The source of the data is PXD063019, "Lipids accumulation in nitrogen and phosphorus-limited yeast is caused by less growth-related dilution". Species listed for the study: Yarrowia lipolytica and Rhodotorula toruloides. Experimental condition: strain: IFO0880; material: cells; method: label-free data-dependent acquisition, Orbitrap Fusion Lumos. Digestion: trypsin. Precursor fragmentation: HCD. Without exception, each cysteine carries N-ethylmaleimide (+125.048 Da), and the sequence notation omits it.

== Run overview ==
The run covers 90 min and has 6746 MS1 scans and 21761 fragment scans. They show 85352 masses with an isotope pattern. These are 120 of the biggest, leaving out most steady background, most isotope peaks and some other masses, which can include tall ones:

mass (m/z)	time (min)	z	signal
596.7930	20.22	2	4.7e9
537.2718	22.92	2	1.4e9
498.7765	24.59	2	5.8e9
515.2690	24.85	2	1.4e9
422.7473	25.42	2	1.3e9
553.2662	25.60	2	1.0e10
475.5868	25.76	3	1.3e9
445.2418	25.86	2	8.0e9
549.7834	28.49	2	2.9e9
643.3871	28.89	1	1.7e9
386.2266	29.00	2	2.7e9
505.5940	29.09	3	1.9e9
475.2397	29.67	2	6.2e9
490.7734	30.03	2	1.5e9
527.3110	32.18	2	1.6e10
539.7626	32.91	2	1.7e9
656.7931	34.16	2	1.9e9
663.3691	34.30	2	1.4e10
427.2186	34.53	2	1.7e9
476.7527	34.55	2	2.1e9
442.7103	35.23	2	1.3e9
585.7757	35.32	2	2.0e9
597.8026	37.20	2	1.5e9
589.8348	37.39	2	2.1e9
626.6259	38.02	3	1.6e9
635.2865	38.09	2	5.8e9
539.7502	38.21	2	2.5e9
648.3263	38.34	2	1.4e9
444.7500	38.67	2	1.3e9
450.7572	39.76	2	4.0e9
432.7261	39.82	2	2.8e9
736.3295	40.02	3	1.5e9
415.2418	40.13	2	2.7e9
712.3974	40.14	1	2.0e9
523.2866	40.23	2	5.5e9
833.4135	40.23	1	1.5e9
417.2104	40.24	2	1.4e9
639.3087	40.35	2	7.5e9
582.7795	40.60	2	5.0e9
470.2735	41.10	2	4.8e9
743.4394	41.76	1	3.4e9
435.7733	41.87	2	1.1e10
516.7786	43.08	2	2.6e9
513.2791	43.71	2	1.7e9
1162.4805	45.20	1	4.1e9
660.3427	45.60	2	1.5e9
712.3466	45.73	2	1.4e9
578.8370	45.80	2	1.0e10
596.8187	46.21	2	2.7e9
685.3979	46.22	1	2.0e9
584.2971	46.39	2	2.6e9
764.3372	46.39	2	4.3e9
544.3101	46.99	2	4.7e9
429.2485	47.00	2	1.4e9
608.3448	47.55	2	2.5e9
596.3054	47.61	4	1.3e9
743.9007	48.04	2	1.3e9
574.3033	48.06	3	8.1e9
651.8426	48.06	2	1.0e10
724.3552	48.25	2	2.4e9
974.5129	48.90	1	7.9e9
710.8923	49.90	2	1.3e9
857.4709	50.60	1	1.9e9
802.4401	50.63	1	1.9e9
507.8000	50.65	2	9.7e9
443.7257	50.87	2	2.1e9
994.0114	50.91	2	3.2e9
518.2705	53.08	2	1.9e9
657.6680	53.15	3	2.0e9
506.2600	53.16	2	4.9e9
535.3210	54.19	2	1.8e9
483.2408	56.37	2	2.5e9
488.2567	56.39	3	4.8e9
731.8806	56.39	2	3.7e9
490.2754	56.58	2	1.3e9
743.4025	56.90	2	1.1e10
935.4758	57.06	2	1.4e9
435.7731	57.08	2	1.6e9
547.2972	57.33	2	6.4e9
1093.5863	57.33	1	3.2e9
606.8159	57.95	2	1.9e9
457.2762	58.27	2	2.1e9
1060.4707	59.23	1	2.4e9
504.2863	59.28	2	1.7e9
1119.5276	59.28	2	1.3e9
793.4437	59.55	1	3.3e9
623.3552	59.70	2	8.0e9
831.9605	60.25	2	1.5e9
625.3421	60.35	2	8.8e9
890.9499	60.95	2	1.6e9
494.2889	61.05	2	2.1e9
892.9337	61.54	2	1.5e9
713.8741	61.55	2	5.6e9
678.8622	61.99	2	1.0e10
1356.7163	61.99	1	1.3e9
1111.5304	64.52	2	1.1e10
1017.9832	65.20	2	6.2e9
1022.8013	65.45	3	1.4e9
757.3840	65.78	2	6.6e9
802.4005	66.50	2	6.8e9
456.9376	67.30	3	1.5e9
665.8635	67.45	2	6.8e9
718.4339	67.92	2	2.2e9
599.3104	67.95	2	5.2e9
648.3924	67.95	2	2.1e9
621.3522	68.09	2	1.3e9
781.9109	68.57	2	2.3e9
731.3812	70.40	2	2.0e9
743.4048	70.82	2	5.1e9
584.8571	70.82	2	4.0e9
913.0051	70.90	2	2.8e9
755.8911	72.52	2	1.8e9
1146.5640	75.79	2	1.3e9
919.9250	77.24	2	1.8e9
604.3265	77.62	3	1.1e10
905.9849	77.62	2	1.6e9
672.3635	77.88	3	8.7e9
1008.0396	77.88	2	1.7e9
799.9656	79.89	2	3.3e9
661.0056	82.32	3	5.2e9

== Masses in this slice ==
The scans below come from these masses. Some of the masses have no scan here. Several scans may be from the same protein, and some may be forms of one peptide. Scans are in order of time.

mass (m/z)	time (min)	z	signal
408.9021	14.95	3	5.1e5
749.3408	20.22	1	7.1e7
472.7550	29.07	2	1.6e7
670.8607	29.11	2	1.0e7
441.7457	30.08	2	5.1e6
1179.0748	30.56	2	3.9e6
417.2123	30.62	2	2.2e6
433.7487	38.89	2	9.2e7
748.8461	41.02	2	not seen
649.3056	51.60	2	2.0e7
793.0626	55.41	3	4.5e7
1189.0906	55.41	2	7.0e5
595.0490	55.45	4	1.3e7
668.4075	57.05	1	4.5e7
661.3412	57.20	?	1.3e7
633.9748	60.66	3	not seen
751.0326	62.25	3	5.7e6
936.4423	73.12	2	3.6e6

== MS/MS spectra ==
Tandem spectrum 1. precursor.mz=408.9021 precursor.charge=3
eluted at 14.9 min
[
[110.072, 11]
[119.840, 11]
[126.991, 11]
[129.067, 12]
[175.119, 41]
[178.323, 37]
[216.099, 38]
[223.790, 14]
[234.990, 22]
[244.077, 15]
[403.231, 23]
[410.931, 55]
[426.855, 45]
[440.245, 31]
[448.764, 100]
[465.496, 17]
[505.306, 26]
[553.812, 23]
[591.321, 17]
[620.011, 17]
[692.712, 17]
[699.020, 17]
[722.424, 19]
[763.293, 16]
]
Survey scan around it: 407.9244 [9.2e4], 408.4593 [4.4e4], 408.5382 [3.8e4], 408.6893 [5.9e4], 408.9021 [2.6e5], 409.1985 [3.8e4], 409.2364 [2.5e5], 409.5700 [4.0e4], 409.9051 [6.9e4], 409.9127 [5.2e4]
Candidates, best first: no reliable match

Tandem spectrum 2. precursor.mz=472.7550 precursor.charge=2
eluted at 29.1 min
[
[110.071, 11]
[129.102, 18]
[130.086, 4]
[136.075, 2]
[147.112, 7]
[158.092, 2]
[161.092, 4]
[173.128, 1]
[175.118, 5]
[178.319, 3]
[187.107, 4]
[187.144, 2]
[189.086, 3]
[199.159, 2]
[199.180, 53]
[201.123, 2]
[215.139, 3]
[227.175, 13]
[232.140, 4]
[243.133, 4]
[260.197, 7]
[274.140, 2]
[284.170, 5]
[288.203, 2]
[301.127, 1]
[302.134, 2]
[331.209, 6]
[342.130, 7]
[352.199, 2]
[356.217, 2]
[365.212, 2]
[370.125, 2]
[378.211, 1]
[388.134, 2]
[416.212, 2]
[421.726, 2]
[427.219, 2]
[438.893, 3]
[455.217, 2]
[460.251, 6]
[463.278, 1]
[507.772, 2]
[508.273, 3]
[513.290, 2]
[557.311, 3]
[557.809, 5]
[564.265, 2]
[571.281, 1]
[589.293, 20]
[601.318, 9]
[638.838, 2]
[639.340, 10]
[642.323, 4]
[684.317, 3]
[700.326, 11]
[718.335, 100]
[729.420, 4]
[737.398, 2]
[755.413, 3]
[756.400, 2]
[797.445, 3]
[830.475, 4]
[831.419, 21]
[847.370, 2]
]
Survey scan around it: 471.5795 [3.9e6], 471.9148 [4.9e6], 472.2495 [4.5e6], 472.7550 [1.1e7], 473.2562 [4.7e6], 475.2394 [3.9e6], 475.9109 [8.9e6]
Candidates, best first:
1. IIEEEVGR | 99%
Identified fragments:
[
[110.071, 11] "unassigned"
[129.102, 18] "unassigned"
[130.086, 4] "unassigned"
[136.075, 2] "unassigned"
[147.112, 7] "unassigned"
[158.092, 2] "y_1-NH3"
[161.092, 4] "unassigned"
[173.128, 1] "unassigned"
[175.118, 5] "y_1"
[178.319, 3] "unassigned"
[187.107, 4] "unassigned"
[187.144, 2] "unassigned"
[189.086, 3] "unassigned"
[199.159, 2] "unassigned"
[199.180, 53] "a_2"
[201.123, 2] "unassigned"
[215.139, 3] "internal-IE-CO"
[227.175, 13] "b_2"
[232.140, 4] "y_2"
[243.133, 4] "internal-IE"
[260.197, 7] "unassigned"
[274.140, 2] "unassigned"
[284.170, 5] "unassigned"
[288.203, 2] "unassigned"
[301.127, 1] "unassigned"
[302.134, 2] "unassigned"
[331.209, 6] "y_3"
[342.130, 7] "unassigned"
[352.199, 2] "unassigned"
[356.217, 2] "b_3"
[365.212, 2] "unassigned"
[370.125, 2] "internal-EEE-H2O"
[378.211, 1] "unassigned"
[388.134, 2] "internal-EEE"
[416.212, 2] "y_7++"
[421.726, 2] "unassigned"
[427.219, 2] "unassigned"
[438.893, 3] "unassigned"
[455.217, 2] "unassigned"
[460.251, 6] "y_4"
[463.278, 1] "unassigned"
[507.772, 2] "unassigned"
[508.273, 3] "unassigned"
[513.290, 2] "unassigned"
[557.311, 3] "unassigned"
[557.809, 5] "unassigned"
[564.265, 2] "unassigned"
[571.281, 1] "y_5-H2O"
[589.293, 20] "y_5"
[601.318, 9] "unassigned"
[638.838, 2] "unassigned"
[639.340, 10] "unassigned"
[642.323, 4] "unassigned"
[684.317, 3] "unassigned"
[700.326, 11] "y_6-H2O"
[718.335, 100] "y_6"
[729.420, 4] "unassigned"
[737.398, 2] "unassigned"
[755.413, 3] "unassigned"
[756.400, 2] "unassigned"
[797.445, 3] "unassigned"
[830.475, 4] "unassigned"
[831.419, 21] "y_7"
[847.370, 2] "unassigned"
]

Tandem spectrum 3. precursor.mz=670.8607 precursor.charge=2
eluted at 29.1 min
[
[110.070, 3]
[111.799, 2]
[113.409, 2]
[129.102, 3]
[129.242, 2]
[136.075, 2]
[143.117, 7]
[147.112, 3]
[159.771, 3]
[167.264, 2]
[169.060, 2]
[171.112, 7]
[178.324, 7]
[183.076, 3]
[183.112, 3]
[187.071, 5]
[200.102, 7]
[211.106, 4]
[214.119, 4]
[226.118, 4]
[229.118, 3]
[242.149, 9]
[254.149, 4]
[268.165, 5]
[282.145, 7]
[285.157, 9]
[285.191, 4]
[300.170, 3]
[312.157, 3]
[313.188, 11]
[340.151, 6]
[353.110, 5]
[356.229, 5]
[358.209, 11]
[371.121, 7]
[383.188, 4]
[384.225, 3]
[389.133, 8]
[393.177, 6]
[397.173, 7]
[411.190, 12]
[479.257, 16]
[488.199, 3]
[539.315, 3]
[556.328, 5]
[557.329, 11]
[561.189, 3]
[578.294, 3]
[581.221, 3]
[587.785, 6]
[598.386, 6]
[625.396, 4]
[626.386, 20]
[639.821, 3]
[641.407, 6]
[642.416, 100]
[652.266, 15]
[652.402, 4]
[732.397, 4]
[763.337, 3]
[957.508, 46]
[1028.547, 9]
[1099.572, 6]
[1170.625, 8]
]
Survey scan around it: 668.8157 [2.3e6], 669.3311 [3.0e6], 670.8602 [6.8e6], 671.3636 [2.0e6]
Candidates, best first:
1. AVAAAPQSSSLPNK | 99%
Identified fragments:
[
[110.070, 3] "unassigned"
[111.799, 2] "unassigned"
[113.409, 2] "unassigned"
[129.102, 3] "y_1-H2O"
[129.242, 2] "unassigned"
[136.075, 2] "unassigned"
[143.117, 7] "a_2"
[147.112, 3] "y_1"
[159.771, 3] "unassigned"
[167.264, 2] "unassigned"
[169.060, 2] "unassigned"
[171.112, 7] "b_2"
[178.324, 7] "unassigned"
[183.076, 3] "unassigned"
[183.112, 3] "unassigned"
[187.071, 5] "unassigned"
[200.102, 7] "unassigned"
[211.106, 4] "unassigned"
[214.119, 4] "internal-AAA"
[226.118, 4] "unassigned"
[229.118, 3] "unassigned"
[242.149, 9] "b_3"
[254.149, 4] "unassigned"
[268.165, 5] "unassigned"
[282.145, 7] "unassigned"
[285.157, 9] "unassigned"
[285.191, 4] "a_4"
[300.170, 3] "unassigned"
[312.157, 3] "unassigned"
[313.188, 11] "b_4"
[340.151, 6] "unassigned"
[353.110, 5] "unassigned"
[356.229, 5] "a_5"
[358.209, 11] "y_3"
[371.121, 7] "unassigned"
[383.188, 4] "unassigned"
[384.225, 3] "b_5"
[389.133, 8] "unassigned"
[393.177, 6] "unassigned"
[397.173, 7] "unassigned"
[411.190, 12] "unassigned"
[479.257, 16] "y_9++"
[488.199, 3] "unassigned"
[539.315, 3] "unassigned"
[556.328, 5] "unassigned"
[557.329, 11] "unassigned"
[561.189, 3] "unassigned"
[578.294, 3] "unassigned"
[581.221, 3] "unassigned"
[587.785, 6] "unassigned"
[598.386, 6] "unassigned"
[625.396, 4] "unassigned"
[626.386, 20] "unassigned"
[639.821, 3] "unassigned"
[641.407, 6] "unassigned"
[642.416, 100] "unassigned"
[652.266, 15] "unassigned"
[652.402, 4] "unassigned"
[732.397, 4] "y_7"
[763.337, 3] "unassigned"
[957.508, 46] "y_9"
[1028.547, 9] "y_10"
[1099.572, 6] "y_11"
[1170.625, 8] "y_12"
]

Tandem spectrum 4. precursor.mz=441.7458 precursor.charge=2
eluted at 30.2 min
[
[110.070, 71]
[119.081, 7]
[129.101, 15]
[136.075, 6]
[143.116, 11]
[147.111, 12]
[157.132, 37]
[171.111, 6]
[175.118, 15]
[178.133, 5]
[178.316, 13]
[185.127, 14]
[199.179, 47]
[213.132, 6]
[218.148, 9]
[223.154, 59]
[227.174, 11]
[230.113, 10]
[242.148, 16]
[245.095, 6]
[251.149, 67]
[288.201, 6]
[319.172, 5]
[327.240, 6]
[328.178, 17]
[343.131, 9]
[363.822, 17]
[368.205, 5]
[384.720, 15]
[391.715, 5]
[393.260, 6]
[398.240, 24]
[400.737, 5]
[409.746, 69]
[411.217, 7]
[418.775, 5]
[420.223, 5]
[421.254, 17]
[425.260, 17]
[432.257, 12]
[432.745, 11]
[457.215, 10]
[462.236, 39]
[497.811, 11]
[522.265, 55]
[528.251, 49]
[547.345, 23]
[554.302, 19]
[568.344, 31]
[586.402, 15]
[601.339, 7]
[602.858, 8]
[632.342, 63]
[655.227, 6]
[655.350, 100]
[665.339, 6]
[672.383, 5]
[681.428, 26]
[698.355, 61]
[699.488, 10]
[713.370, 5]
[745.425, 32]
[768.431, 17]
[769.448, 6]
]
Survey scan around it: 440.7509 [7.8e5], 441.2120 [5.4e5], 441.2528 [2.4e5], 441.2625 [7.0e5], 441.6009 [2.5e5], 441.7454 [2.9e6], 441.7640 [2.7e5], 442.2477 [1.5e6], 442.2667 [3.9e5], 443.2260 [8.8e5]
Candidates, best first:
1. HLGLPM[Oxidation]AK | 98%
Identified fragments:
[
[110.070, 71] "H immonium"
[119.081, 7] "unassigned"
[129.101, 15] "y_1-H2O"
[136.075, 6] "unassigned"
[143.116, 11] "unassigned"
[147.111, 12] "y_1"
[157.132, 37] "unassigned"
[171.111, 6] "unassigned"
[175.118, 15] "unassigned"
[178.133, 5] "unassigned"
[178.316, 13] "unassigned"
[185.127, 14] "unassigned"
[199.179, 47] "unassigned"
[213.132, 6] "unassigned"
[218.148, 9] "y_2"
[223.154, 59] "a_2"
[227.174, 11] "unassigned"
[230.113, 10] "unassigned"
[242.148, 16] "unassigned"
[245.095, 6] "unassigned"
[251.149, 67] "b_2"
[288.201, 6] "unassigned"
[319.172, 5] "unassigned"
[327.240, 6] "unassigned"
[328.178, 17] "unassigned"
[343.131, 9] "unassigned"
[363.822, 17] "unassigned"
[368.205, 5] "unassigned"
[384.720, 15] "unassigned"
[391.715, 5] "unassigned"
[393.260, 6] "a_4"
[398.240, 24] "y_4-CH4SO"
[400.737, 5] "unassigned"
[409.746, 69] "parent-CH4SO++"
[411.217, 7] "unassigned"
[418.775, 5] "unassigned"
[420.223, 5] "unassigned"
[421.254, 17] "b_4"
[425.260, 17] "unassigned"
[432.257, 12] "unassigned"
[432.745, 11] "unassigned"
[457.215, 10] "unassigned"
[462.236, 39] "y_4"
[497.811, 11] "unassigned"
[522.265, 55] "unassigned"
[528.251, 49] "unassigned"
[547.345, 23] "unassigned"
[554.302, 19] "unassigned"
[568.344, 31] "y_6-CH4SO"
[586.402, 15] "unassigned"
[601.339, 7] "b_6-CH4SO"
[602.858, 8] "unassigned"
[632.342, 63] "y_6"
[655.227, 6] "unassigned"
[655.350, 100] "unassigned"
[665.339, 6] "b_6"
[672.383, 5] "b_7-CH4SO"
[681.428, 26] "y_7-CH4SO"
[698.355, 61] "unassigned"
[699.488, 10] "unassigned"
[713.370, 5] "unassigned"
[745.425, 32] "y_7"
[768.431, 17] "unassigned"
[769.448, 6] "unassigned"
]

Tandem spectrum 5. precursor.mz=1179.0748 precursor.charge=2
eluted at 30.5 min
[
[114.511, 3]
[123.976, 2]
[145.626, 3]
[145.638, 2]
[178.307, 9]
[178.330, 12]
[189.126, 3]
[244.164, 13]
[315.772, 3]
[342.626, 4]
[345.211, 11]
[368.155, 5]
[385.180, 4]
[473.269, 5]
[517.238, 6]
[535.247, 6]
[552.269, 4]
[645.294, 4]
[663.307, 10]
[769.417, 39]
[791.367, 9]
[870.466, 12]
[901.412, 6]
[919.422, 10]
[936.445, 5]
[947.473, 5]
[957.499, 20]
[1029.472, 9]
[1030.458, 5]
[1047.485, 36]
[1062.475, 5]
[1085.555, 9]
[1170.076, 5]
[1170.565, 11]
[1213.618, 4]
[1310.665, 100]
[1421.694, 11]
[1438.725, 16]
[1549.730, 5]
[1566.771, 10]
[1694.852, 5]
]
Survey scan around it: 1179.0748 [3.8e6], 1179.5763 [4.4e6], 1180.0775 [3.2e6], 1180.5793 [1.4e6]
Candidates, best first:
1. TGFSAAQQQQPQQSTPAQQTPK | 99%
Identified fragments:
[
[114.511, 3] "unassigned"
[123.976, 2] "unassigned"
[145.626, 3] "unassigned"
[145.638, 2] "unassigned"
[178.307, 9] "unassigned"
[178.330, 12] "unassigned"
[189.126, 3] "unassigned"
[244.164, 13] "y_2"
[315.772, 3] "unassigned"
[342.626, 4] "unassigned"
[345.211, 11] "y_3"
[368.155, 5] "unassigned"
[385.180, 4] "internal-QQQ"
[473.269, 5] "y_4"
[517.238, 6] "b_6-H2O"
[535.247, 6] "b_6"
[552.269, 4] "unassigned"
[645.294, 4] "b_7-H2O"
[663.307, 10] "b_7"
[769.417, 39] "y_7"
[791.367, 9] "b_8"
[870.466, 12] "y_8"
[901.412, 6] "b_9-H2O"
[919.422, 10] "b_9"
[936.445, 5] "unassigned"
[947.473, 5] "y_17++"
[957.499, 20] "y_9"
[1029.472, 9] "b_10-H2O"
[1030.458, 5] "b_10-NH3"
[1047.485, 36] "b_10"
[1062.475, 5] "unassigned"
[1085.555, 9] "y_10"
[1170.076, 5] "parent-H2O++"
[1170.565, 11] "parent-NH3++"
[1213.618, 4] "y_11"
[1310.665, 100] "y_12"
[1421.694, 11] "y_13-NH3"
[1438.725, 16] "y_13"
[1549.730, 5] "unassigned"
[1566.771, 10] "y_14"
[1694.852, 5] "y_15"
]

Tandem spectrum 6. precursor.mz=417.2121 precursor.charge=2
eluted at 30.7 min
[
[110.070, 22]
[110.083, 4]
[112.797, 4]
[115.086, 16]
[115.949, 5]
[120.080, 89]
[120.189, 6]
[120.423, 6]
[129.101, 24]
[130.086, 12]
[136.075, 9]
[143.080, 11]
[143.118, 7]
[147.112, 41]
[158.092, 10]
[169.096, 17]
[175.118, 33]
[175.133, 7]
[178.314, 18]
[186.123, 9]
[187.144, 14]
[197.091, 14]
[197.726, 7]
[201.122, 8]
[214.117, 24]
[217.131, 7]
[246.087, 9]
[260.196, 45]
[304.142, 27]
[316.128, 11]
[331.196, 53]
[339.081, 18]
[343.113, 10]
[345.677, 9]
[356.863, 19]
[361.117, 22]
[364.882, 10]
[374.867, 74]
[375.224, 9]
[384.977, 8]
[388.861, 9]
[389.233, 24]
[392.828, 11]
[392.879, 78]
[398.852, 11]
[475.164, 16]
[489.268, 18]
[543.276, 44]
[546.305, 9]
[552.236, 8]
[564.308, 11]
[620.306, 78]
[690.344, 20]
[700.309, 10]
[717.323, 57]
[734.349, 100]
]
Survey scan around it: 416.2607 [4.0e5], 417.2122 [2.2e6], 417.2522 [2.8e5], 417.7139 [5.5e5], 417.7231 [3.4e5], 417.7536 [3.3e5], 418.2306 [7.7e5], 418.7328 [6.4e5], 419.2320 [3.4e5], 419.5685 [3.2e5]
Candidates, best first:
1. VNMNDLK | 99%
Identified fragments:
[
[110.070, 22] "unassigned"
[110.083, 4] "unassigned"
[112.797, 4] "unassigned"
[115.086, 16] "unassigned"
[115.949, 5] "unassigned"
[120.080, 89] "unassigned"
[120.189, 6] "unassigned"
[120.423, 6] "unassigned"
[129.101, 24] "y_1-H2O"
[130.086, 12] "y_1-NH3"
[136.075, 9] "unassigned"
[143.080, 11] "unassigned"
[143.118, 7] "unassigned"
[147.112, 41] "y_1"
[158.092, 10] "unassigned"
[169.096, 17] "unassigned"
[175.118, 33] "unassigned"
[175.133, 7] "unassigned"
[178.314, 18] "unassigned"
[186.123, 9] "a_2"
[187.144, 14] "unassigned"
[197.091, 14] "b_2-NH3"
[197.726, 7] "unassigned"
[201.122, 8] "unassigned"
[214.117, 24] "b_2"
[217.131, 7] "unassigned"
[246.087, 9] "unassigned"
[260.196, 45] "y_2"
[304.142, 27] "unassigned"
[316.128, 11] "unassigned"
[331.196, 53] "unassigned"
[339.081, 18] "unassigned"
[343.113, 10] "unassigned"
[345.677, 9] "unassigned"
[356.863, 19] "unassigned"
[361.117, 22] "internal-MND"
[364.882, 10] "unassigned"
[374.867, 74] "unassigned"
[375.224, 9] "y_3"
[384.977, 8] "unassigned"
[388.861, 9] "unassigned"
[389.233, 24] "unassigned"
[392.828, 11] "unassigned"
[392.879, 78] "unassigned"
[398.852, 11] "unassigned"
[475.164, 16] "unassigned"
[489.268, 18] "y_4"
[543.276, 44] "unassigned"
[546.305, 9] "unassigned"
[552.236, 8] "unassigned"
[564.308, 11] "unassigned"
[620.306, 78] "y_5"
[690.344, 20] "unassigned"
[700.309, 10] "unassigned"
[717.323, 57] "y_6-NH3"
[734.349, 100] "y_6"
]

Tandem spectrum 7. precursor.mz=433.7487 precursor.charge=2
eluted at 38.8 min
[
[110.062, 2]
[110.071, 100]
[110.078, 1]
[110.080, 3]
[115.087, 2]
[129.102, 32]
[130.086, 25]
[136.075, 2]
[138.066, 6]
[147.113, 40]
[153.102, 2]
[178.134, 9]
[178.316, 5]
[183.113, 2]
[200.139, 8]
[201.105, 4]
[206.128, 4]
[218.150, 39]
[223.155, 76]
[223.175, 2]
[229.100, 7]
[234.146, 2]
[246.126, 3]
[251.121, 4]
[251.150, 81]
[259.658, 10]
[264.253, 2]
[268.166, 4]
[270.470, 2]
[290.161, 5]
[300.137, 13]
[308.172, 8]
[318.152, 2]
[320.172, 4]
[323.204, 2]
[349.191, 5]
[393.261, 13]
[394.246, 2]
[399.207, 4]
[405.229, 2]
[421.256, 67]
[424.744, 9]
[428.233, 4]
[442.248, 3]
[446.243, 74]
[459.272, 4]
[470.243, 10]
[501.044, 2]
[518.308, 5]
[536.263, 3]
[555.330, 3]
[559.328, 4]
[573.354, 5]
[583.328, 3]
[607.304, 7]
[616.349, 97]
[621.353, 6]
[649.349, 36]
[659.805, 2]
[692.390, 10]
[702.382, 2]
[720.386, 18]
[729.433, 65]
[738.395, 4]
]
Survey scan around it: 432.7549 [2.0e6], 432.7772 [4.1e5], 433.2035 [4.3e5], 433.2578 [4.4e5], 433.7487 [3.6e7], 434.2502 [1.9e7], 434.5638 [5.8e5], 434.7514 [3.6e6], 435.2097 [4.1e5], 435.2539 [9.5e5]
Against scan 4, the neutral mass is about 15.99 Da lighter. Recurring here: scan 4's b_2, b_4, y_1 and y_2. Shifted by that mass: scan 4's b_6 to 649.349, y_4 to 446.243, y_6 to 616.349, y_7 to 729.433.
Candidates, best first:
1. HLGLPMAK | 99%
Identified fragments:
[
[110.062, 2] "unassigned"
[110.071, 100] "H immonium"
[110.078, 1] "unassigned"
[110.080, 3] "unassigned"
[115.087, 2] "unassigned"
[129.102, 32] "y_1-H2O"
[130.086, 25] "y_1-NH3"
[136.075, 2] "unassigned"
[138.066, 6] "unassigned"
[147.113, 40] "y_1"
[153.102, 2] "unassigned"
[178.134, 9] "unassigned"
[178.316, 5] "unassigned"
[183.113, 2] "unassigned"
[200.139, 8] "y_2-H2O"
[201.105, 4] "internal-PM-CO"
[206.128, 4] "unassigned"
[218.150, 39] "y_2"
[223.155, 76] "a_2"
[223.175, 2] "unassigned"
[229.100, 7] "internal-PM"
[234.146, 2] "unassigned"
[246.126, 3] "unassigned"
[251.121, 4] "unassigned"
[251.150, 81] "b_2"
[259.658, 10] "b_5++"
[264.253, 2] "unassigned"
[268.166, 4] "internal-GLP"
[270.470, 2] "unassigned"
[290.161, 5] "b_3-H2O"
[300.137, 13] "internal-PMA"
[308.172, 8] "b_3"
[318.152, 2] "unassigned"
[320.172, 4] "unassigned"
[323.204, 2] "unassigned"
[349.191, 5] "y_3"
[393.261, 13] "a_4"
[394.246, 2] "unassigned"
[399.207, 4] "internal-GLPM"
[405.229, 2] "unassigned"
[421.256, 67] "b_4"
[424.744, 9] "parent-H2O++"
[428.233, 4] "y_4-H2O"
[442.248, 3] "unassigned"
[446.243, 74] "y_4"
[459.272, 4] "unassigned"
[470.243, 10] "unassigned"
[501.044, 2] "unassigned"
[518.308, 5] "b_5"
[536.263, 3] "unassigned"
[555.330, 3] "unassigned"
[559.328, 4] "y_5"
[573.354, 5] "unassigned"
[583.328, 3] "unassigned"
[607.304, 7] "unassigned"
[616.349, 97] "y_6"
[621.353, 6] "a_6"
[649.349, 36] "b_6"
[659.805, 2] "unassigned"
[692.390, 10] "a_7"
[702.382, 2] "b_7-H2O"
[720.386, 18] "b_7"
[729.433, 65] "y_7"
[738.395, 4] "unassigned"
]

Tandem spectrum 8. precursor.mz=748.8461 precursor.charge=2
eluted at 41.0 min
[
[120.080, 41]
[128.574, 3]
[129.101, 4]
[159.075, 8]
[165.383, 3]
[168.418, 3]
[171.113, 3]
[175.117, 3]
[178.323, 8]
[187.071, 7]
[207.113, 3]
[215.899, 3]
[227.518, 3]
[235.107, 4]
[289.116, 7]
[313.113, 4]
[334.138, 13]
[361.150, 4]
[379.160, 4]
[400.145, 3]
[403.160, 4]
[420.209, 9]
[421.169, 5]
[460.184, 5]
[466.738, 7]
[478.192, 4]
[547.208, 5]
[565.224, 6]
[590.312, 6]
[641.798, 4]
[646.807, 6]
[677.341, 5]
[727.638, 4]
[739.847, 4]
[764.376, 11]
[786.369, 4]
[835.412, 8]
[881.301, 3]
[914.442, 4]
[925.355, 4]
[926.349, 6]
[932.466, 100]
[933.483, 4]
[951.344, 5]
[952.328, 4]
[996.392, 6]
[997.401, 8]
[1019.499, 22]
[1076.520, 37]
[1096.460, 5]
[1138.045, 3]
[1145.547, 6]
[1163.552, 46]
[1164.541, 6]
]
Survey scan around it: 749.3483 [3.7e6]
Candidates, best first:
1. DAFSGSPASSGLSADK | 99%
Identified fragments:
[
[120.080, 41] "F immonium"
[128.574, 3] "unassigned"
[129.101, 4] "y_1-H2O"
[159.075, 8] "a_2"
[165.383, 3] "unassigned"
[168.418, 3] "unassigned"
[171.113, 3] "internal-GL"
[175.117, 3] "unassigned"
[178.323, 8] "unassigned"
[187.071, 7] "b_2"
[207.113, 3] "internal-FS-CO"
[215.899, 3] "unassigned"
[227.518, 3] "unassigned"
[235.107, 4] "internal-FS"
[289.116, 7] "unassigned"
[313.113, 4] "unassigned"
[334.138, 13] "b_3"
[361.150, 4] "unassigned"
[379.160, 4] "internal-FSGS"
[400.145, 3] "unassigned"
[403.160, 4] "b_4-H2O"
[420.209, 9] "y_4"
[421.169, 5] "b_4"
[460.184, 5] "b_5-H2O"
[466.738, 7] "y_10++"
[478.192, 4] "b_5"
[547.208, 5] "b_6-H2O"
[565.224, 6] "b_6"
[590.312, 6] "y_6"
[641.798, 4] "unassigned"
[646.807, 6] "y_14-H2O++"
[677.341, 5] "y_7"
[727.638, 4] "unassigned"
[739.847, 4] "parent-H2O++"
[764.376, 11] "y_8"
[786.369, 4] "unassigned"
[835.412, 8] "y_9"
[881.301, 3] "unassigned"
[914.442, 4] "unassigned"
[925.355, 4] "unassigned"
[926.349, 6] "unassigned"
[932.466, 100] "y_10"
[933.483, 4] "unassigned"
[951.344, 5] "unassigned"
[952.328, 4] "unassigned"
[996.392, 6] "unassigned"
[997.401, 8] "unassigned"
[1019.499, 22] "y_11"
[1076.520, 37] "y_12"
[1096.460, 5] "unassigned"
[1138.045, 3] "unassigned"
[1145.547, 6] "y_13-H2O"
[1163.552, 46] "y_13"
[1164.541, 6] "unassigned"
]

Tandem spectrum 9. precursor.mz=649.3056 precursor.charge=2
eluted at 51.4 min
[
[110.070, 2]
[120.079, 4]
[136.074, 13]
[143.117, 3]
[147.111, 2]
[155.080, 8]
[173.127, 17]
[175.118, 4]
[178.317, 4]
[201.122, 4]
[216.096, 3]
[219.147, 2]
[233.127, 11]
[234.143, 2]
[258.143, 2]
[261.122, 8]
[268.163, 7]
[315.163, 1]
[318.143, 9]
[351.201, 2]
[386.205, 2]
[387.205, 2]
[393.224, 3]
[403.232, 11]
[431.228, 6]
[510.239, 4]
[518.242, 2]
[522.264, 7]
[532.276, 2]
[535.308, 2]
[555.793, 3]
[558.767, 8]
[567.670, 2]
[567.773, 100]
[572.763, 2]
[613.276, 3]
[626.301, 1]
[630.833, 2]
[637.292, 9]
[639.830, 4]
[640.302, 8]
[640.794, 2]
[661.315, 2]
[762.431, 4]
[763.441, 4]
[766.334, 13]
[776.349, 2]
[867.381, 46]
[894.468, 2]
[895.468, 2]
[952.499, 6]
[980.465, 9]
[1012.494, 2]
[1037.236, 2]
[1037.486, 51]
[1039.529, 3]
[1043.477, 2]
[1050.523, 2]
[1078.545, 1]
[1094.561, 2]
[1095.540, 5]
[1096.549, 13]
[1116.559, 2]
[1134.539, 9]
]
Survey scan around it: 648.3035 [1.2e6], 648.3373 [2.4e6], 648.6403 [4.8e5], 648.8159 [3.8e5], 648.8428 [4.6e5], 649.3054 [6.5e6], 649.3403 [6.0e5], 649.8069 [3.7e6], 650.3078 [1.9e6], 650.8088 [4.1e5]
Candidates, best first:
1. YPGLTEDEAFR | 99%
Identified fragments:
[
[110.070, 2] "unassigned"
[120.079, 4] "F immonium"
[136.074, 13] "Y immonium"
[143.117, 3] "unassigned"
[147.111, 2] "unassigned"
[155.080, 8] "internal-PG"
[173.127, 17] "unassigned"
[175.118, 4] "y_1"
[178.317, 4] "unassigned"
[201.122, 4] "unassigned"
[216.096, 3] "unassigned"
[219.147, 2] "unassigned"
[233.127, 11] "a_2"
[234.143, 2] "unassigned"
[258.143, 2] "unassigned"
[261.122, 8] "b_2"
[268.163, 7] "internal-PGL"
[315.163, 1] "unassigned"
[318.143, 9] "b_3"
[351.201, 2] "unassigned"
[386.205, 2] "unassigned"
[387.205, 2] "unassigned"
[393.224, 3] "y_3"
[403.232, 11] "a_4"
[431.228, 6] "b_4"
[510.239, 4] "y_9-H2O++"
[518.242, 2] "unassigned"
[522.264, 7] "y_4"
[532.276, 2] "b_5"
[535.308, 2] "unassigned"
[555.793, 3] "unassigned"
[558.767, 8] "y_10-H2O++"
[567.670, 2] "unassigned"
[567.773, 100] "y_10++"
[572.763, 2] "unassigned"
[613.276, 3] "internal-PGLTED"
[626.301, 1] "unassigned"
[630.833, 2] "unassigned"
[637.292, 9] "y_5"
[639.830, 4] "unassigned"
[640.302, 8] "parent-H2O++"
[640.794, 2] "parent-NH3++"
[661.315, 2] "b_6"
[762.431, 4] "unassigned"
[763.441, 4] "unassigned"
[766.334, 13] "y_6"
[776.349, 2] "b_7"
[867.381, 46] "y_7"
[894.468, 2] "unassigned"
[895.468, 2] "unassigned"
[952.499, 6] "unassigned"
[980.465, 9] "y_8"
[1012.494, 2] "unassigned"
[1037.236, 2] "unassigned"
[1037.486, 51] "y_9"
[1039.529, 3] "unassigned"
[1043.477, 2] "unassigned"
[1050.523, 2] "unassigned"
[1078.545, 1] "unassigned"
[1094.561, 2] "unassigned"
[1095.540, 5] "unassigned"
[1096.549, 13] "unassigned"
[1116.559, 2] "unassigned"
[1134.539, 9] "y_10"
]

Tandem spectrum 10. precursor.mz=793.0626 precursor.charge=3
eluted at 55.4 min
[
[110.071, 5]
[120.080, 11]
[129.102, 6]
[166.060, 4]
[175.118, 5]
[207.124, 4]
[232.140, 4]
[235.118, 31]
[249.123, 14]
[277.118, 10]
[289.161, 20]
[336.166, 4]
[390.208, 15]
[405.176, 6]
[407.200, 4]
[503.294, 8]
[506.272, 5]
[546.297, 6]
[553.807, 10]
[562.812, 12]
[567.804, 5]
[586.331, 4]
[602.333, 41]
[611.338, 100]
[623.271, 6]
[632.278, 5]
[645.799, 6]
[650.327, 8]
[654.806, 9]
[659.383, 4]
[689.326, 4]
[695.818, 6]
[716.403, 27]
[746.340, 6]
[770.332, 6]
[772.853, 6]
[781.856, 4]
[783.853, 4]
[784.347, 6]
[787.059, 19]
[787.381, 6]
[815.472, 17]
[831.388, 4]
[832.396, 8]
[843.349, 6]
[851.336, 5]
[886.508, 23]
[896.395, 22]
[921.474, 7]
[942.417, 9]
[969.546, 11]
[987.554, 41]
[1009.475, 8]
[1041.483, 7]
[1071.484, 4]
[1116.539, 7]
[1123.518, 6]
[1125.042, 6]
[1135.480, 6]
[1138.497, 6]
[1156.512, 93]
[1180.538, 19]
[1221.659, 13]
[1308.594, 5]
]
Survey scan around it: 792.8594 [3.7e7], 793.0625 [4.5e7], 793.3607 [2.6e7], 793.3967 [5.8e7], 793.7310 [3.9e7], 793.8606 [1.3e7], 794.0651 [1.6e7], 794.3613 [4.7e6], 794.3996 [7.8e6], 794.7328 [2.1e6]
Candidates, best first:
1. KDEYGSYVVDPHTAVGLSVANR | 99%
Identified fragments:
[
[110.071, 5] "H immonium"
[120.080, 11] "unassigned"
[129.102, 6] "unassigned"
[166.060, 4] "unassigned"
[175.118, 5] "y_1"
[207.124, 4] "internal-PH-CO"
[232.140, 4] "unassigned"
[235.118, 31] "internal-PH"
[249.123, 14] "unassigned"
[277.118, 10] "unassigned"
[289.161, 20] "y_2"
[336.166, 4] "internal-PHT"
[390.208, 15] "unassigned"
[405.176, 6] "unassigned"
[407.200, 4] "internal-PHTA"
[503.294, 8] "unassigned"
[506.272, 5] "internal-PHTAV"
[546.297, 6] "y_5"
[553.807, 10] "y_11-H2O++"
[562.812, 12] "y_11++"
[567.804, 5] "unassigned"
[586.331, 4] "unassigned"
[602.333, 41] "y_12-H2O++"
[611.338, 100] "y_12++"
[623.271, 6] "unassigned"
[632.278, 5] "unassigned"
[645.799, 6] "unassigned"
[650.327, 8] "unassigned"
[654.806, 9] "unassigned"
[659.383, 4] "y_6"
[689.326, 4] "unassigned"
[695.818, 6] "b_12++"
[716.403, 27] "y_7"
[746.340, 6] "b_13++"
[770.332, 6] "unassigned"
[772.853, 6] "b_14-H2O++"
[781.856, 4] "b_14++"
[783.853, 4] "unassigned"
[784.347, 6] "unassigned"
[787.059, 19] "parent-H2O+++"
[787.381, 6] "parent-NH3+++"
[815.472, 17] "y_8"
[831.388, 4] "b_15++"
[832.396, 8] "unassigned"
[843.349, 6] "b_7"
[851.336, 5] "unassigned"
[886.508, 23] "y_9"
[896.395, 22] "unassigned"
[921.474, 7] "y_18++"
[942.417, 9] "b_8"
[969.546, 11] "y_10-H2O"
[987.554, 41] "y_10"
[1009.475, 8] "unassigned"
[1041.483, 7] "b_9"
[1071.484, 4] "unassigned"
[1116.539, 7] "y_21-NH3++"
[1123.518, 6] "unassigned"
[1125.042, 6] "y_21++"
[1135.480, 6] "unassigned"
[1138.497, 6] "b_10-H2O"
[1156.512, 93] "b_10"
[1180.538, 19] "unassigned"
[1221.659, 13] "y_12"
[1308.594, 5] "unassigned"
]

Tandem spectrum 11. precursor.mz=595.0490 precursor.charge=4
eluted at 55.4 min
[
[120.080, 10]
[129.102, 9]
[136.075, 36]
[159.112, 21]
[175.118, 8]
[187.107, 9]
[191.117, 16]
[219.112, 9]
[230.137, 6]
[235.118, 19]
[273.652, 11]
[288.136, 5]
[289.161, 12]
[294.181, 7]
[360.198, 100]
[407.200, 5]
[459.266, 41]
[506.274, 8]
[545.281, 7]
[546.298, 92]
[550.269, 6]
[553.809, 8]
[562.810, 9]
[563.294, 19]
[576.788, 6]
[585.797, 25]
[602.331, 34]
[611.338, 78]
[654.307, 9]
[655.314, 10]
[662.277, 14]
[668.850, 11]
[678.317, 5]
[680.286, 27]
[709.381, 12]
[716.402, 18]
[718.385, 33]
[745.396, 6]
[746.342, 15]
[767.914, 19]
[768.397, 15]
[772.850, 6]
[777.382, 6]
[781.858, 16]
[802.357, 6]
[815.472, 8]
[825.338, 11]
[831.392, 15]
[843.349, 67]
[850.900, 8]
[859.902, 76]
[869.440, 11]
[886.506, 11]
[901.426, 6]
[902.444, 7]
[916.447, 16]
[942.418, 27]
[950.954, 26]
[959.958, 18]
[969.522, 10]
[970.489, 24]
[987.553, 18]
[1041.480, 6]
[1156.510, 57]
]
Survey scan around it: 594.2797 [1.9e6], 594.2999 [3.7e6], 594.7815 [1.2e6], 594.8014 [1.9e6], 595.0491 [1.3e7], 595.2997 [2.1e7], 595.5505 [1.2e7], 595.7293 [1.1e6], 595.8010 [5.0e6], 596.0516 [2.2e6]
The same neutral mass as scan 10, at another charge and at about the same time. The peaks in common include that scan's y_2, y_5, y_7, y_8, y_9, y_10, y_11++ and y_12++.
Candidates, best first:
1. KDEYGSYVVDPHTAVGLSVANR | 99%
Identified fragments:
[
[120.080, 10] "unassigned"
[129.102, 9] "unassigned"
[136.075, 36] "Y immonium"
[159.112, 21] "internal-SV-CO"
[175.118, 8] "y_1"
[187.107, 9] "internal-SV"
[191.117, 16] "unassigned"
[219.112, 9] "unassigned"
[230.137, 6] "y_4++"
[235.118, 19] "internal-PH"
[273.652, 11] "y_5++"
[288.136, 5] "unassigned"
[289.161, 12] "y_2"
[294.181, 7] "unassigned"
[360.198, 100] "y_3"
[407.200, 5] "internal-PHTA"
[459.266, 41] "y_4"
[506.274, 8] "internal-PHTAV"
[545.281, 7] "unassigned"
[546.298, 92] "y_5"
[550.269, 6] "unassigned"
[553.809, 8] "y_11-H2O++"
[562.810, 9] "y_11++"
[563.294, 19] "internal-PHTAVG"
[576.788, 6] "unassigned"
[585.797, 25] "unassigned"
[602.331, 34] "y_12-H2O++"
[611.338, 78] "y_12++"
[654.307, 9] "unassigned"
[655.314, 10] "unassigned"
[662.277, 14] "b_6-H2O"
[668.850, 11] "y_13++"
[678.317, 5] "unassigned"
[680.286, 27] "b_6"
[709.381, 12] "y_14-H2O++"
[716.402, 18] "y_7"
[718.385, 33] "y_14++"
[745.396, 6] "unassigned"
[746.342, 15] "b_13++"
[767.914, 19] "y_15++"
[768.397, 15] "unassigned"
[772.850, 6] "b_14-H2O++"
[777.382, 6] "unassigned"
[781.858, 16] "b_14++"
[802.357, 6] "unassigned"
[815.472, 8] "y_8"
[825.338, 11] "b_7-H2O"
[831.392, 15] "b_15++"
[843.349, 67] "b_7"
[850.900, 8] "b_16-H2O++"
[859.902, 76] "b_16++"
[869.440, 11] "unassigned"
[886.506, 11] "y_9"
[901.426, 6] "unassigned"
[902.444, 7] "unassigned"
[916.447, 16] "b_17++"
[942.418, 27] "b_8"
[950.954, 26] "b_18-H2O++"
[959.958, 18] "b_18++"
[969.522, 10] "unassigned"
[970.489, 24] "unassigned"
[987.553, 18] "y_10"
[1041.480, 6] "b_9"
[1156.510, 57] "b_10"
]

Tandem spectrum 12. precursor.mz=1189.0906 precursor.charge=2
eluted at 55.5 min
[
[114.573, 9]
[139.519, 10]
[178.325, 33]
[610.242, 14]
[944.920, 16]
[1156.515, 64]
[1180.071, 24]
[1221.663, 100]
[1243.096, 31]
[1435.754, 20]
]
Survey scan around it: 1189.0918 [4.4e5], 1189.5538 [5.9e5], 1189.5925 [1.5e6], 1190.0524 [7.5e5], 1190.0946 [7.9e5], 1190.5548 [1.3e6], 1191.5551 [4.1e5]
Candidates, best first:
1. KDEYGSYVVDPHTAVGLSVANR | 60%
Identified fragments:
[
[114.573, 9] "unassigned"
[139.519, 10] "unassigned"
[178.325, 33] "unassigned"
[610.242, 14] "unassigned"
[944.920, 16] "unassigned"
[1156.515, 64] "b_10"
[1180.071, 24] "parent-H2O++"
[1221.663, 100] "y_12"
[1243.096, 31] "unassigned"
[1435.754, 20] "y_14"
]

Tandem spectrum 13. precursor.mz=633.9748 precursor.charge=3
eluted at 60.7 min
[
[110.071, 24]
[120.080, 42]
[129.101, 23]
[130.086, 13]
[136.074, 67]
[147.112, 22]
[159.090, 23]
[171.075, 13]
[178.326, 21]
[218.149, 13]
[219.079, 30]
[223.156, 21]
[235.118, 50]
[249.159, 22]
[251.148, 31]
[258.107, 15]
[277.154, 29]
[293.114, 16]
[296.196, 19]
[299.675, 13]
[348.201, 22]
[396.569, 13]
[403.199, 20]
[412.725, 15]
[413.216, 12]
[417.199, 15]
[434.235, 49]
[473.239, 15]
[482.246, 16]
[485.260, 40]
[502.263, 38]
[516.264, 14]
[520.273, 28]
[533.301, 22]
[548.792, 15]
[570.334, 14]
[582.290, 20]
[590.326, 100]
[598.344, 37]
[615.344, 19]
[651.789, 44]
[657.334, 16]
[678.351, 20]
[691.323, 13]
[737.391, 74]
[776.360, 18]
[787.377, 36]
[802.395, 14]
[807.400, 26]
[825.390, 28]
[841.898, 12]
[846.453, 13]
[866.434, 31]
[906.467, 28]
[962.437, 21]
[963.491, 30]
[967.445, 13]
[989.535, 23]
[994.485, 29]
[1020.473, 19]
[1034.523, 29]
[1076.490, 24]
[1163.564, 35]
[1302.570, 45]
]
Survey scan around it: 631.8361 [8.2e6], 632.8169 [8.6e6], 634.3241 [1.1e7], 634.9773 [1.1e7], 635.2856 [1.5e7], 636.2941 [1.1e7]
Candidates, best first:
1. HLPHLPENWEQDWAK | 99%
Identified fragments:
[
[110.071, 24] "H immonium"
[120.080, 42] "unassigned"
[129.101, 23] "y_1-H2O"
[130.086, 13] "y_1-NH3"
[136.074, 67] "unassigned"
[147.112, 22] "y_1"
[159.090, 23] "W immonium"
[171.075, 13] "unassigned"
[178.326, 21] "unassigned"
[218.149, 13] "y_2"
[219.079, 30] "unassigned"
[223.156, 21] "a_2"
[235.118, 50] "unassigned"
[249.159, 22] "unassigned"
[251.148, 31] "b_2"
[258.107, 15] "unassigned"
[277.154, 29] "unassigned"
[293.114, 16] "unassigned"
[296.196, 19] "unassigned"
[299.675, 13] "b_5++"
[348.201, 22] "b_3"
[396.569, 13] "unassigned"
[403.199, 20] "unassigned"
[412.725, 15] "b_7++"
[413.216, 12] "unassigned"
[417.199, 15] "unassigned"
[434.235, 49] "unassigned"
[473.239, 15] "unassigned"
[482.246, 16] "unassigned"
[485.260, 40] "b_4"
[502.263, 38] "unassigned"
[516.264, 14] "unassigned"
[520.273, 28] "unassigned"
[533.301, 22] "unassigned"
[548.792, 15] "unassigned"
[570.334, 14] "unassigned"
[582.290, 20] "unassigned"
[590.326, 100] "unassigned"
[598.344, 37] "b_5"
[615.344, 19] "unassigned"
[651.789, 44] "y_10++"
[657.334, 16] "unassigned"
[678.351, 20] "unassigned"
[691.323, 13] "b_11++"
[737.391, 74] "unassigned"
[776.360, 18] "y_6"
[787.377, 36] "unassigned"
[802.395, 14] "unassigned"
[807.400, 26] "unassigned"
[825.390, 28] "y_13++"
[841.898, 12] "b_13++"
[846.453, 13] "unassigned"
[866.434, 31] "unassigned"
[906.467, 28] "unassigned"
[962.437, 21] "y_7"
[963.491, 30] "unassigned"
[967.445, 13] "unassigned"
[989.535, 23] "unassigned"
[994.485, 29] "unassigned"
[1020.473, 19] "unassigned"
[1034.523, 29] "unassigned"
[1076.490, 24] "y_8"
[1163.564, 35] "unassigned"
[1302.570, 45] "y_10"
]

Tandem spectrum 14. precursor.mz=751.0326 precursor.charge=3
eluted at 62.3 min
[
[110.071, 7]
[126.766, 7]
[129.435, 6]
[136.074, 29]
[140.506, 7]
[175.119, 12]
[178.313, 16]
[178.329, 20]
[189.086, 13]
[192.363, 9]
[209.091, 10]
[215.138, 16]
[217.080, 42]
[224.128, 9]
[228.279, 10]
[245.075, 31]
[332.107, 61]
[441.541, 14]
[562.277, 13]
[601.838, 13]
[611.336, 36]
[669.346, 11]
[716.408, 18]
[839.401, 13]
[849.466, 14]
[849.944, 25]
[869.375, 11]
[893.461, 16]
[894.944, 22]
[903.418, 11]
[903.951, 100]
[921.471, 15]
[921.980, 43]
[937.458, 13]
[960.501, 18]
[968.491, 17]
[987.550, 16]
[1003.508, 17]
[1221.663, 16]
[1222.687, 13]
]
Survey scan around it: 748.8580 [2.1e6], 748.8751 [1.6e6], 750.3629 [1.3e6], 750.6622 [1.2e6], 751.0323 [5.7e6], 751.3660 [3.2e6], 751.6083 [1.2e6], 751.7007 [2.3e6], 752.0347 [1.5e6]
Candidates, best first:
1. DEYGSYVVDPHTAVGLSVANR with an M+2 precursor | 85%
Identified fragments:
[
[110.071, 7] "H immonium"
[126.766, 7] "unassigned"
[129.435, 6] "unassigned"
[136.074, 29] "Y immonium"
[140.506, 7] "unassigned"
[175.119, 12] "y_1"
[178.313, 16] "unassigned"
[178.329, 20] "unassigned"
[189.086, 13] "unassigned"
[192.363, 9] "unassigned"
[209.091, 10] "unassigned"
[215.138, 16] "unassigned"
[217.080, 42] "a_2"
[224.128, 9] "unassigned"
[228.279, 10] "unassigned"
[245.075, 31] "b_2"
[332.107, 61] "unassigned"
[441.541, 14] "unassigned"
[562.277, 13] "unassigned"
[601.838, 13] "unassigned"
[611.336, 36] "y_12++"
[669.346, 11] "unassigned"
[716.408, 18] "y_7"
[839.401, 13] "unassigned"
[849.466, 14] "y_16++"
[849.944, 25] "unassigned"
[869.375, 11] "unassigned"
[893.461, 16] "unassigned"
[894.944, 22] "unassigned"
[903.418, 11] "unassigned"
[903.951, 100] "unassigned"
[921.471, 15] "y_18++"
[921.980, 43] "y_18++ 13C"
[937.458, 13] "unassigned"
[960.501, 18] "unassigned"
[968.491, 17] "unassigned"
[987.550, 16] "y_10"
[1003.508, 17] "unassigned"
[1221.663, 16] "y_12"
[1222.687, 13] "unassigned"
]

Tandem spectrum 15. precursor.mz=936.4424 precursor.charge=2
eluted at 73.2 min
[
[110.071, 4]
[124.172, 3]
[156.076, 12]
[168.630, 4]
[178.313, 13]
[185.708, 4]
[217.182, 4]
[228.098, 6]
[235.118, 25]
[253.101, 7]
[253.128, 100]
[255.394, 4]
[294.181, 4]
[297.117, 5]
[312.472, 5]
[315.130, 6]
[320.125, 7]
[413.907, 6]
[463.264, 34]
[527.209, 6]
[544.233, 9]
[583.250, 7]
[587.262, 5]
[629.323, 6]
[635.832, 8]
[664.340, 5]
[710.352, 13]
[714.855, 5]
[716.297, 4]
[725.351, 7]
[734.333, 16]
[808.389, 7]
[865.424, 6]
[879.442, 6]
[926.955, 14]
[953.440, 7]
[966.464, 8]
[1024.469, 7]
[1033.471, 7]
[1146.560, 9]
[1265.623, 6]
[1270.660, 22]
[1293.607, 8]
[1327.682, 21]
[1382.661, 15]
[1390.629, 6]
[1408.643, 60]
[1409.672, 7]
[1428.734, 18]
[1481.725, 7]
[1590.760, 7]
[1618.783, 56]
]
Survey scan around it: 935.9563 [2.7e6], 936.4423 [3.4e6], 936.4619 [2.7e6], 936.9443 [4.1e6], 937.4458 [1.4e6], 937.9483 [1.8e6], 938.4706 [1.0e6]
Candidates, best first:
1. FDGAVSSALANEPGFDFK | 90%
Identified fragments:
[
[110.071, 4] "unassigned"
[124.172, 3] "unassigned"
[156.076, 12] "unassigned"
[168.630, 4] "unassigned"
[178.313, 13] "unassigned"
[185.708, 4] "unassigned"
[217.182, 4] "unassigned"
[228.098, 6] "unassigned"
[235.118, 25] "unassigned"
[253.101, 7] "unassigned"
[253.128, 100] "unassigned"
[255.394, 4] "unassigned"
[294.181, 4] "y_2"
[297.117, 5] "unassigned"
[312.472, 5] "unassigned"
[315.130, 6] "unassigned"
[320.125, 7] "b_3"
[413.907, 6] "unassigned"
[463.264, 34] "unassigned"
[527.209, 6] "unassigned"
[544.233, 9] "unassigned"
[583.250, 7] "unassigned"
[587.262, 5] "unassigned"
[629.323, 6] "unassigned"
[635.832, 8] "unassigned"
[664.340, 5] "unassigned"
[710.352, 13] "y_6"
[714.855, 5] "unassigned"
[716.297, 4] "unassigned"
[725.351, 7] "unassigned"
[734.333, 16] "unassigned"
[808.389, 7] "unassigned"
[865.424, 6] "unassigned"
[879.442, 6] "unassigned"
[926.955, 14] "unassigned"
[953.440, 7] "y_8"
[966.464, 8] "unassigned"
[1024.469, 7] "y_9"
[1033.471, 7] "unassigned"
[1146.560, 9] "unassigned"
[1265.623, 6] "unassigned"
[1270.660, 22] "unassigned"
[1293.607, 8] "unassigned"
[1327.682, 21] "unassigned"
[1382.661, 15] "y_13"
[1390.629, 6] "unassigned"
[1408.643, 60] "unassigned"
[1409.672, 7] "unassigned"
[1428.734, 18] "unassigned"
[1481.725, 7] "y_14"
[1590.760, 7] "unassigned"
[1618.783, 56] "unassigned"
]

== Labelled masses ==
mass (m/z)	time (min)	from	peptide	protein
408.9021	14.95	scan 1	not assigned	-
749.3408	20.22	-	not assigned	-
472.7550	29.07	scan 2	IIEEEVGR	threonine synthase (A0A0K3CJ45)
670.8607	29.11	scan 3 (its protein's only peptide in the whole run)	AVAAAPQSSSLPNK	Uncharacterized protein (A0A0K3CQR2) (rests on one peptide)
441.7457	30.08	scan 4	HLGLPM[Oxidation]AK	threonine synthase (A0A0K3CJ45)
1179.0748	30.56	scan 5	TGFSAAQQQQPQQSTPAQQTPK	Proteophosphoglycan ppg4 (A0A0K3CCA3)
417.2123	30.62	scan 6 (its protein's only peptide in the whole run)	VNMNDLK	Zinc finger with UFM1-specific peptidase domain protein (A0A511KNS1) (rests on one peptide)
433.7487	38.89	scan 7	HLGLPMAK	threonine synthase (A0A0K3CJ45)
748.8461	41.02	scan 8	DAFSGSPASSGLSADK	Proteophosphoglycan ppg4 (A0A0K3CCA3)
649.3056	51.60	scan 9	YPGLTEDEAFR	threonine synthase (A0A0K3CJ45)
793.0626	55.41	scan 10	KDEYGSYVVDPHTAVGLSVANR	threonine synthase (A0A0K3CJ45)
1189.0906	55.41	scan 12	KDEYGSYVVDPHTAVGLSVANR (uncertain)	threonine synthase (A0A0K3CJ45), if the peptide is right
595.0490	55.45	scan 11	KDEYGSYVVDPHTAVGLSVANR	threonine synthase (A0A0K3CJ45)
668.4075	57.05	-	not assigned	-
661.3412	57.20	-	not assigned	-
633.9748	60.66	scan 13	HLPHLPENWEQDWAK	threonine synthase (A0A0K3CJ45)
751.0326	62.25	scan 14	DEYGSYVVDPHTAVGLSVANR with an M+2 precursor	threonine synthase (A0A0K3CJ45)
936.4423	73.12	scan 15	FDGAVSSALANEPGFDFK	threonine synthase (A0A0K3CJ45)

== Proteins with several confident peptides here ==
- Scans 2, 4, 7, 9, 10, 11, 13, 14 and 15: 7 peptides of threonine synthase (FGENESH: predicted gene_11.46, A0A0K3CJ45). These scans cover residues 37-51, 286-293, 339-349, 493-514, 575-592 and 623-630 of its 642 residues. Scan 12 may belong here too.
- Scans 5 and 8: 2 peptides of Proteophosphoglycan ppg4 (FGENESH: predicted gene_3.564, A0A0K3CCA3). These scans cover residues 635-656 and 789-804 of its 876 residues.